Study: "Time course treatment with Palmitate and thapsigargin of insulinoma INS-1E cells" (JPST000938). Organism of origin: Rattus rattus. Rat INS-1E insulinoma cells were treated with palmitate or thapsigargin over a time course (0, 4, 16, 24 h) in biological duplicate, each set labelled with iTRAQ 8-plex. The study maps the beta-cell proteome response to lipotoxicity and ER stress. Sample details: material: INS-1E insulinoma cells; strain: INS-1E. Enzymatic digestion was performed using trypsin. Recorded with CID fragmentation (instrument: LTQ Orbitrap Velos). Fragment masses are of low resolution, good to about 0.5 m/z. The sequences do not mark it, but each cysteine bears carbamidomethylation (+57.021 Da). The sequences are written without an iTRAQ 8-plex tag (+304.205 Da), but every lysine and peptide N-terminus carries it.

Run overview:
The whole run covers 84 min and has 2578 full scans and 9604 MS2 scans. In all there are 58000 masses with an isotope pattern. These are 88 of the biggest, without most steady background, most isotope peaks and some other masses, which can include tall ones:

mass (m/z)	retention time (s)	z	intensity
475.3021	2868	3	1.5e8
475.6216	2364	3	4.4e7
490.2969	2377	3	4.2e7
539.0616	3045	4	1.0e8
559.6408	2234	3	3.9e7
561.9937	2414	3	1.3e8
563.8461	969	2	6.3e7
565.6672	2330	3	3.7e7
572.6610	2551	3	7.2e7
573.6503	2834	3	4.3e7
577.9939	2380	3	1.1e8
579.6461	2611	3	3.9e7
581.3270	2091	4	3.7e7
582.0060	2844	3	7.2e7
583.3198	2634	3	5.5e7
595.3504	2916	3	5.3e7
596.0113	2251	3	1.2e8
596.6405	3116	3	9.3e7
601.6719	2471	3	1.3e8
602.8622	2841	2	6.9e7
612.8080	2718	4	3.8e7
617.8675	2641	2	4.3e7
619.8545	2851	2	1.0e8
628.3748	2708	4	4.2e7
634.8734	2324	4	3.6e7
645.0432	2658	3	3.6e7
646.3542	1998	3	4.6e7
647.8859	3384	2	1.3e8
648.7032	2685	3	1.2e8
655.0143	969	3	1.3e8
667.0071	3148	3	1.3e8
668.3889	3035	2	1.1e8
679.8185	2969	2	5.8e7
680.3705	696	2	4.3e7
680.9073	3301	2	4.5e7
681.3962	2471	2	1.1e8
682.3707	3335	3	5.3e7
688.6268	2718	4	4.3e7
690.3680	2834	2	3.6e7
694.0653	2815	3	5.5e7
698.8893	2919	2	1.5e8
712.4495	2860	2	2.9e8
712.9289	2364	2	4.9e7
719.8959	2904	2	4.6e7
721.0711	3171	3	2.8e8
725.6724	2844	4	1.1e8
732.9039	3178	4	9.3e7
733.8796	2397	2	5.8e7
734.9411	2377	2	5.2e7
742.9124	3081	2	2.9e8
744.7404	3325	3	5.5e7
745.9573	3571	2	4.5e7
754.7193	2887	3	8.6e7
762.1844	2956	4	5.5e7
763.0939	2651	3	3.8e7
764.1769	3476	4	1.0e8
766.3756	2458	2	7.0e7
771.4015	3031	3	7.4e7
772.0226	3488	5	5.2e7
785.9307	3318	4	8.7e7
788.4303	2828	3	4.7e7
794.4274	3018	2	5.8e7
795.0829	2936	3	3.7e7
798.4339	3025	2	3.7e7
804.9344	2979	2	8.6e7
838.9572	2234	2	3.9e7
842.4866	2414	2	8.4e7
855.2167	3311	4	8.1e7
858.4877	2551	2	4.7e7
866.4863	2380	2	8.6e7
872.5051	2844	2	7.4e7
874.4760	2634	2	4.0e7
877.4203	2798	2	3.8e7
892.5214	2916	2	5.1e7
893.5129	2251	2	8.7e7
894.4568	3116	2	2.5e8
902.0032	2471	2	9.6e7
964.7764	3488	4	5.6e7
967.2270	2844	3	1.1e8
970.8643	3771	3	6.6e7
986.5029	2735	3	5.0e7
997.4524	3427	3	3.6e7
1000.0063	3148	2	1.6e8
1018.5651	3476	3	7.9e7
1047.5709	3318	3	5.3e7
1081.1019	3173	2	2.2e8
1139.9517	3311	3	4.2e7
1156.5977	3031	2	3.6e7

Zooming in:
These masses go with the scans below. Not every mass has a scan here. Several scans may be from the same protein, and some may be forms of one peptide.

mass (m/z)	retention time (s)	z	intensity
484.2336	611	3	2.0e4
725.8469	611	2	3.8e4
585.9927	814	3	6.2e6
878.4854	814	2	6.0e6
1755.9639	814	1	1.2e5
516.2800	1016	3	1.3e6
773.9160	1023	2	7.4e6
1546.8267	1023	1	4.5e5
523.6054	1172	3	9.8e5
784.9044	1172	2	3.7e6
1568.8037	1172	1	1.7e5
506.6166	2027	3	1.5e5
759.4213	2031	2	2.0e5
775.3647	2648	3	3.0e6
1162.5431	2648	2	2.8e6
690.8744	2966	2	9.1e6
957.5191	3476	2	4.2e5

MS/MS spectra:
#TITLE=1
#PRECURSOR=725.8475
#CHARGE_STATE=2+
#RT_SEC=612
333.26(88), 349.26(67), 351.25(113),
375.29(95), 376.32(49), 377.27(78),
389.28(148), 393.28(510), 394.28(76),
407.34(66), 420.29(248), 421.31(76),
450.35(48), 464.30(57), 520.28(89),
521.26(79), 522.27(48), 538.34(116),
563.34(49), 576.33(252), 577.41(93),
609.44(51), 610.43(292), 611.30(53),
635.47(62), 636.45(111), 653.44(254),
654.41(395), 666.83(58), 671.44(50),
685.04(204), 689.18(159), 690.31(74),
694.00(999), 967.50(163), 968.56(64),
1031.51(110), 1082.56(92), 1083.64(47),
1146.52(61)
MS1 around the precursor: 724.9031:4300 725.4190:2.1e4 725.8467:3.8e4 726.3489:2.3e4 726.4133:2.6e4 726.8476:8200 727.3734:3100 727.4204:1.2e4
Sequences that fit: {"DHNEEM[Oxidation]VTR": "probable, 95%"}
From: Secretogranin-1 (Chgb, O35314, Rattus norvegicus)
Annotated peaks:
* 375.29 = y3
* 420.29 = b1
* 421.31 = b1 isotope
* 653.44 = b3-H2O
* 654.41 = b3-NH3
* 671.44 = b3
* 1031.51 = y8

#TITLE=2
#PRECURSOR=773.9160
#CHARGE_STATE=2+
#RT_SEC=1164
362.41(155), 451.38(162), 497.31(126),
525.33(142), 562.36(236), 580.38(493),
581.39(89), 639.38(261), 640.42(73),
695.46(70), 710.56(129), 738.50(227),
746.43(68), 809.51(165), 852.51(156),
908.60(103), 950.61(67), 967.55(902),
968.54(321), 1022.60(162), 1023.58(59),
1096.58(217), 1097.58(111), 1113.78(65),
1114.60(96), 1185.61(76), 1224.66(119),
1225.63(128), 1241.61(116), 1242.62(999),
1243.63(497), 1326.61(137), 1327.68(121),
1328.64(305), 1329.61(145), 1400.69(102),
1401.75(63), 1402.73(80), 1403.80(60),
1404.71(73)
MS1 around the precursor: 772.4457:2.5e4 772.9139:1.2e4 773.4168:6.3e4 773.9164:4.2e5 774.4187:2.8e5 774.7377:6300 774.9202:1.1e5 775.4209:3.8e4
Sequences that fit: {"GYNVNDEK": "confident, 99%"}
From: Brain acid soluble protein 1 (Basp1, Q05175, Rattus norvegicus)
Annotated peaks:
* 362.41 = b1
* 451.38 = y1
* 497.31 = a2
* 525.33 = b2
* 562.36 = y2-H2O
* 580.38 = y2
* 581.39 = y2 isotope
* 639.38 = b3
* 640.42 = b3 isotope
* 695.46 = y3
* 738.50 = b4
* 809.51 = y4
* 852.51 = b5
* 908.60 = y5
* 950.61 = b6-NH3
* 967.55 = b6
* 968.54 = b6 isotope
* 1022.60 = y6
* 1023.58 = y6 isotope
* 1096.58 = b7
* 1097.58 = b7 isotope
* 1185.61 = y7

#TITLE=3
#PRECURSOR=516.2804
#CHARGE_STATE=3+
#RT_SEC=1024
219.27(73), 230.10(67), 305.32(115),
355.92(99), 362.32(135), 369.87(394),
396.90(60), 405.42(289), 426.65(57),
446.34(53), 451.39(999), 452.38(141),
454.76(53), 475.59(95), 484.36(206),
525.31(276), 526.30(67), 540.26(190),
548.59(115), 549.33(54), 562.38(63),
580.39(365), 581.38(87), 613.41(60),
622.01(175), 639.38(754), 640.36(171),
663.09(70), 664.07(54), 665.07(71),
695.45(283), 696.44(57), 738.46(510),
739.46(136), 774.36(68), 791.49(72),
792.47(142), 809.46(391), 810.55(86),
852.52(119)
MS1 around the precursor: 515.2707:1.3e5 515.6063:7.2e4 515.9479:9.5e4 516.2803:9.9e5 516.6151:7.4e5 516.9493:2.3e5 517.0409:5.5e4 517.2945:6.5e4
Same neutral mass as scan 2, at another charge, but 2 min earlier. Shared peaks include that scan's b2, b3, b4, b5, y1, y2, y3 and y4.
Sequences that fit: {"GYNVNDEK": "confident, 99%"}
From: Brain acid soluble protein 1 (Basp1, Q05175, Rattus norvegicus)
Annotated peaks:
* 362.32 = b1
* 369.87 = b4++
* 405.42 = y4++
* 451.39 = y1
* 452.38 = y1 isotope
* 454.76 = y5++
* 484.36 = b6++
* 525.31 = b2
* 526.30 = b2 isotope
* 562.38 = y2-H2O
* 580.39 = y2
* 581.38 = y2 isotope
* 639.38 = b3
* 640.36 = b3 isotope
* 695.45 = y3
* 696.44 = y3 isotope
* 738.46 = b4
* 739.46 = b4 isotope
* 791.49 = y4-H2O
* 792.47 = y4-NH3
* 809.46 = y4
* 810.55 = y4 isotope
* 852.52 = b5

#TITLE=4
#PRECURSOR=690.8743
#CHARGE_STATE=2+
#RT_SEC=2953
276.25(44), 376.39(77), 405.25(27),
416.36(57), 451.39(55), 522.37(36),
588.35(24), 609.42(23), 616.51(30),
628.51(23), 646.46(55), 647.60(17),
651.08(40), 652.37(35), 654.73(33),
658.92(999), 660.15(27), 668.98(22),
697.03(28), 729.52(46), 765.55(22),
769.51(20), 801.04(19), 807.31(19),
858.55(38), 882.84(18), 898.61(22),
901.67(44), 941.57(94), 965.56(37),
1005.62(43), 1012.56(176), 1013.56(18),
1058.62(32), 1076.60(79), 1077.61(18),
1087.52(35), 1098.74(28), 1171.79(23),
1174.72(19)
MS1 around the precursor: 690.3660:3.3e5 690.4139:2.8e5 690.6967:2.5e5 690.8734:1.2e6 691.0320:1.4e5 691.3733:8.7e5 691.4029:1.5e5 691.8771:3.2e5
Sequences that fit: {"AM[Oxidation]EIAEALGR": "probable, 90%"}
From: UDP-glucuronosyltransferase 1A6 (Ugt1a6, P08430, Rattus norvegicus) (or a close relative)
Annotated peaks:
* 376.39 = b1
* 416.36 = y4
* 616.51 = y6
* 652.37 = b3
* 729.52 = y7
* 765.55 = b4
* 858.55 = y8
* 965.56 = b6
* 1005.62 = y9

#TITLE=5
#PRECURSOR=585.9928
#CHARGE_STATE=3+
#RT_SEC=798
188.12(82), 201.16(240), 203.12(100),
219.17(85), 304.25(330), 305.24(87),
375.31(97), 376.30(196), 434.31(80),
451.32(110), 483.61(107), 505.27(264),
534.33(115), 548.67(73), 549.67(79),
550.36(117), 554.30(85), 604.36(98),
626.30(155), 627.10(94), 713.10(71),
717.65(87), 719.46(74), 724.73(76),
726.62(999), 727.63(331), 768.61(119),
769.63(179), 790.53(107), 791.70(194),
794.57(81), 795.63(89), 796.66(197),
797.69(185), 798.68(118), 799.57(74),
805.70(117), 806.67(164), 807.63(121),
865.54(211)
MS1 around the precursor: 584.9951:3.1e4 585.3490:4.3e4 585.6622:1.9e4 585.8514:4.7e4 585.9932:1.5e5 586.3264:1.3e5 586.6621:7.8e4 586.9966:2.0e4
Sequences that fit: {"AEVGEKTEER": "confident, 99%"}
From: Lamina-associated polypeptide 2, isoform beta (Tmpo, Q62733, Rattus norvegicus)
Annotated peaks:
* 304.25 = y2
* 376.30 = b1
* 505.27 = b2
* 534.33 = y4
* 548.67 = y6++
* 604.36 = b3
* 626.30 = y8++
* 726.62 = b8++
* 790.53 = b5
* 791.70 = b9++

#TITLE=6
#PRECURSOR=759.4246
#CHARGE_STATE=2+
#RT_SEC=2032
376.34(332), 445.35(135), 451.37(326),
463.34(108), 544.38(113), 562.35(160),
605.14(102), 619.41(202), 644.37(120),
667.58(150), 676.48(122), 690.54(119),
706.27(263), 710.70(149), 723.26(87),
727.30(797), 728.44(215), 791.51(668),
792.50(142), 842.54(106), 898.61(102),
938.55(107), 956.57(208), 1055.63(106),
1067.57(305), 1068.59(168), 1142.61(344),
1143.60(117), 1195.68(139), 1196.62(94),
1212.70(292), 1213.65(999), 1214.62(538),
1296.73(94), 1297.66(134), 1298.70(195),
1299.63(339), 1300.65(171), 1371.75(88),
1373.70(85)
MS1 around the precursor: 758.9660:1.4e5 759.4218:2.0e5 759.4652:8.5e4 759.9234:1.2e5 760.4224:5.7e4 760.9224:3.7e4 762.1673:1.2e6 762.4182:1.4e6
Sequences that fit: {"ASVNDFEK": "confident, 99%"}
From: Transcription termination factor 3, mitochondrial (Mterf3, Q6P6Q6, Rattus norvegicus)
Annotated peaks:
* 376.34 = b1
* 445.35 = b2-H2O
* 451.37 = y1
* 463.34 = b2
* 544.38 = b3-H2O
* 562.35 = b3
* 676.48 = b4
* 727.30 = y3
* 728.44 = y3 isotope
* 791.51 = b5
* 792.50 = b5 isotope
* 842.54 = y4
* 938.55 = b6
* 956.57 = y5
* 1055.63 = y6
* 1067.57 = b7
* 1068.59 = b7 isotope
* 1142.61 = y7
* 1143.60 = y7 isotope

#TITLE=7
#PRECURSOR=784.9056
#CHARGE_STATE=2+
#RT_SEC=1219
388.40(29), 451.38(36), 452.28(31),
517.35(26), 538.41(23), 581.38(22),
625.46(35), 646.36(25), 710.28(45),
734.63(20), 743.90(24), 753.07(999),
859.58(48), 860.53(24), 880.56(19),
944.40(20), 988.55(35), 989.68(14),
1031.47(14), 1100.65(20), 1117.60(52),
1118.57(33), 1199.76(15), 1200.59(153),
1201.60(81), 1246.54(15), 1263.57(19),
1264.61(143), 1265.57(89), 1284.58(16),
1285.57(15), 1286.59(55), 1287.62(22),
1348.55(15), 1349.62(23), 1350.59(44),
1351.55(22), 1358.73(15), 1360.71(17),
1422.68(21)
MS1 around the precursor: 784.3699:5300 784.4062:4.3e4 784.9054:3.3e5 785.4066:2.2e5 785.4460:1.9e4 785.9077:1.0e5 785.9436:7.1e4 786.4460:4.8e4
Sequences that fit: {"M[Oxidation]EESFSSK": "probable, 90%"}
From: Lamina-associated polypeptide 2, isoform beta (Tmpo, Q62733, Rattus norvegicus)
Annotated peaks:
* 451.38 = y1
* 452.28 = b1
* 538.41 = y2
* 581.38 = b2
* 625.46 = y3
* 710.28 = b3
* 859.58 = y5
* 860.53 = y5 isotope
* 944.40 = b5
* 988.55 = y6
* 989.68 = y6 isotope
* 1031.47 = b6
* 1117.60 = y7
* 1118.57 = b7

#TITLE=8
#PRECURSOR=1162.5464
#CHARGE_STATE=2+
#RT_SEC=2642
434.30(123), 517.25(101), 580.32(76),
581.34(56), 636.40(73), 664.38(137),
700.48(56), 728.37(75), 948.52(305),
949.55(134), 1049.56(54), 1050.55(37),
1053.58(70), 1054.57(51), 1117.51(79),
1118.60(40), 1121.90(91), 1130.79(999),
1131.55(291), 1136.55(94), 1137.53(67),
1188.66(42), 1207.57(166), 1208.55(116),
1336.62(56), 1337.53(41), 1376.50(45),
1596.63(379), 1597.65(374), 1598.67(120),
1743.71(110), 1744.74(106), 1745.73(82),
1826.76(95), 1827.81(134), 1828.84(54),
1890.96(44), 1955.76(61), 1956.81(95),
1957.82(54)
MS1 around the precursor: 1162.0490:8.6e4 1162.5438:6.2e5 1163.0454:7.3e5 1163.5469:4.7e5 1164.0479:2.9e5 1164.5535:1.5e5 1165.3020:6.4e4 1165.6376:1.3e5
Sequences that fit: {"EM[Oxidation]FPYEASTPTGISASCR": "confident, 99%"}
From: Lamina-associated polypeptide 2, isoform beta (Tmpo, Q62733, Rattus norvegicus)
Annotated peaks:
* 434.30 = b1
* 580.32 = y5
* 700.48 = a3
* 728.37 = b3
* 948.52 = y9
* 949.55 = y9 isotope
* 1049.56 = y10
* 1050.55 = y10 isotope
* 1117.51 = b6
* 1136.55 = y11
* 1137.53 = y11 isotope
* 1188.66 = b7
* 1207.57 = y12
* 1208.55 = y12 isotope
* 1336.62 = y13
* 1337.53 = y13 isotope
* 1376.50 = b9
* 1596.63 = y15
* 1597.65 = y15 isotope
* 1743.71 = y16
* 1744.74 = y16 isotope
* 1890.96 = y17

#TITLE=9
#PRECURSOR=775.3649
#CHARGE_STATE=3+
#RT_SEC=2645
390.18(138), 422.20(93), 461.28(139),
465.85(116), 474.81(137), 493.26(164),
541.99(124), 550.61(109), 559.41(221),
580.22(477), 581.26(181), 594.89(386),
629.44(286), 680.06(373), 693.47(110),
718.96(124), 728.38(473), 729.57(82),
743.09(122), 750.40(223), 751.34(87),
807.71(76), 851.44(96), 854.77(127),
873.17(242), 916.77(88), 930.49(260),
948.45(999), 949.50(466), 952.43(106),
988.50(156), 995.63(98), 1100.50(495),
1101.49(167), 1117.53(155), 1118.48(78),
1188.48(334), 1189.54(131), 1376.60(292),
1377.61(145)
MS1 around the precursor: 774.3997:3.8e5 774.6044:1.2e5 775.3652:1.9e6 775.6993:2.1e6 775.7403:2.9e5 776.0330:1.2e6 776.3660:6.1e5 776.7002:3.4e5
Same neutral mass as scan 8, in a different charge state and at about the same time. Shared peaks include scan 8's b3, b6, b7, b9, y5 and y9.
Sequences that fit: {"EM[Oxidation]FPYEASTPTGISASCR": "confident, 99%"}
From: Lamina-associated polypeptide 2, isoform beta (Tmpo, Q62733, Rattus norvegicus)
Annotated peaks:
* 422.20 = y3
* 465.85 = y9-H2O++
* 474.81 = y9++
* 493.26 = y4
* 559.41 = b6++
* 580.22 = y5
* 594.89 = b7++
* 680.06 = b9-H2O++
* 693.47 = y6
* 728.38 = b3
* 729.57 = b3 isotope
* 750.40 = y7
* 751.34 = y7 isotope
* 851.44 = y8
* 873.17 = b13++
* 916.77 = b14++
* 930.49 = y9-H2O
* 948.45 = y9
* 949.50 = y9 isotope
* 952.43 = b15++
* 988.50 = b5
* 995.63 = b16++
* 1117.53 = b6
* 1118.48 = b6 isotope
* 1188.48 = b7
* 1189.54 = b7 isotope
* 1376.60 = b9
* 1377.61 = b9 isotope

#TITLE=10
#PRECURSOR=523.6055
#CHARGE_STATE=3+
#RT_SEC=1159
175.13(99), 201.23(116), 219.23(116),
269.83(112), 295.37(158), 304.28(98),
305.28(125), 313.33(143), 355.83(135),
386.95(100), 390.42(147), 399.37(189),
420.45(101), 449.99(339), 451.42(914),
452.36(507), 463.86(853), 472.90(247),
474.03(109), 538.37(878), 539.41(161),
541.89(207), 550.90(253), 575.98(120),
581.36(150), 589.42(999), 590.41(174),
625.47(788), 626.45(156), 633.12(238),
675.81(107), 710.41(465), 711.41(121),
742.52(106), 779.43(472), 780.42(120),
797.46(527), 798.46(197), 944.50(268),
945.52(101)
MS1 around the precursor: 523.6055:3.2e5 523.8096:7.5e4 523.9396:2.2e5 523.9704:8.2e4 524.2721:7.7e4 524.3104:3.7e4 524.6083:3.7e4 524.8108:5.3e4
The same neutral mass as scan 7, at another charge. The peaks in common include that scan's b2, b3, b5, y1, y2 and y3.
Sequences that fit: {"M[Oxidation]EESFSSK": "confident, 99%"}
From: Lamina-associated polypeptide 2, isoform beta (Tmpo, Q62733, Rattus norvegicus)
Annotated peaks:
* 269.83 = y2++
* 313.33 = y3++
* 386.95 = y4++
* 390.42 = b4-H2O++
* 399.37 = b4++
* 451.42 = y1
* 463.86 = b5-H2O++
* 472.90 = b5++
* 538.37 = y2
* 539.41 = y2 isotope
* 581.36 = b2
* 625.47 = y3
* 626.45 = y3 isotope
* 710.41 = b3
* 711.41 = b3 isotope
* 779.43 = b4-H2O
* 780.42 = b4-H2O isotope
* 797.46 = b4
* 798.46 = b4 isotope
* 944.50 = b5
* 945.52 = b5 isotope

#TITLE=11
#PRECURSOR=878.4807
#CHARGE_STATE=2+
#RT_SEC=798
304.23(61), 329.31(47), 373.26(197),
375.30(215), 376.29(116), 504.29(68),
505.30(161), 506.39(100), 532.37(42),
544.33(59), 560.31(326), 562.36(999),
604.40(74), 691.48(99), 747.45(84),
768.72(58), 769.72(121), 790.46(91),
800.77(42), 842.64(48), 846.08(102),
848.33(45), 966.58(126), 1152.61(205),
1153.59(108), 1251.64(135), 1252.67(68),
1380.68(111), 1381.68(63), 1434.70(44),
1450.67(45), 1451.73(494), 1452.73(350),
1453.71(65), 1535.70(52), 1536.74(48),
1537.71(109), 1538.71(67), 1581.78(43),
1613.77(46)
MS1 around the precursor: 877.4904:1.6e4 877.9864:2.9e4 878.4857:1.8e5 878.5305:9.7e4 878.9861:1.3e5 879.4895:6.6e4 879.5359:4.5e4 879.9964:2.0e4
The same neutral mass as scan 5, in a different charge state and at about the same time. Recurring here: that scan's b1, b2, b3, b5 and y2.
Sequences that fit: {"AEVGEKTEER": "probable, 90%"}
From: Lamina-associated polypeptide 2, isoform beta (Tmpo, Q62733, Rattus norvegicus)
Annotated peaks:
* 304.23 = y2
* 376.29 = b1
* 505.30 = b2
* 604.40 = b3
* 790.46 = b5
* 966.58 = y5
* 1152.61 = y7
* 1153.59 = y7 isotope
* 1251.64 = y8
* 1252.67 = y8 isotope
* 1380.68 = y9
* 1381.68 = y9 isotope
* 1434.70 = b8-H2O
* 1581.78 = b9

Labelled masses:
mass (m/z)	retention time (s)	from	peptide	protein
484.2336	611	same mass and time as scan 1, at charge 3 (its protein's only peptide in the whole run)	DHNEEM[Oxidation]VTR	Chgb (rests on one peptide)
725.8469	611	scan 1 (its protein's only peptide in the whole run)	DHNEEM[Oxidation]VTR	Chgb (rests on one peptide)
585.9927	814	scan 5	AEVGEKTEER	Tmpo
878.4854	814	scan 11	AEVGEKTEER	Tmpo
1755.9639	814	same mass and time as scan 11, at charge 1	AEVGEKTEER	Tmpo
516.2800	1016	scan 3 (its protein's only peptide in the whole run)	GYNVNDEK	Basp1 (rests on one peptide)
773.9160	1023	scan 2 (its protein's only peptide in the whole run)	GYNVNDEK	Basp1 (rests on one peptide)
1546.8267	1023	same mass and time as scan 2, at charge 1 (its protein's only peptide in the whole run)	GYNVNDEK	Basp1 (rests on one peptide)
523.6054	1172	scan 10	M[Oxidation]EESFSSK	Tmpo
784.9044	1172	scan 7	M[Oxidation]EESFSSK	Tmpo
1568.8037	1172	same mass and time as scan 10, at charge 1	M[Oxidation]EESFSSK	Tmpo
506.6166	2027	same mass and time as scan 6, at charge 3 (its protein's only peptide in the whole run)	ASVNDFEK	Mterf3 (rests on one peptide)
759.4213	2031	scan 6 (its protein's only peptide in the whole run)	ASVNDFEK	Mterf3 (rests on one peptide)
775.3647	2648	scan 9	EM[Oxidation]FPYEASTPTGISASCR	Tmpo
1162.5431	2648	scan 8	EM[Oxidation]FPYEASTPTGISASCR	Tmpo
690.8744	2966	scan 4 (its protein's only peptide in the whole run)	AM[Oxidation]EIAEALGR	Ugt1a6 (or a close relative) (rests on one peptide)
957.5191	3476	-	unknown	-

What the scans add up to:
- Scans 5, 7, 8, 9, 10 and 11: 3 peptides of Lamina-associated polypeptide 2, isoform beta (Tmpo, Q62733, Rattus norvegicus). These scans cover residues 328-337, 346-363 and 381-388 of its 452 residues.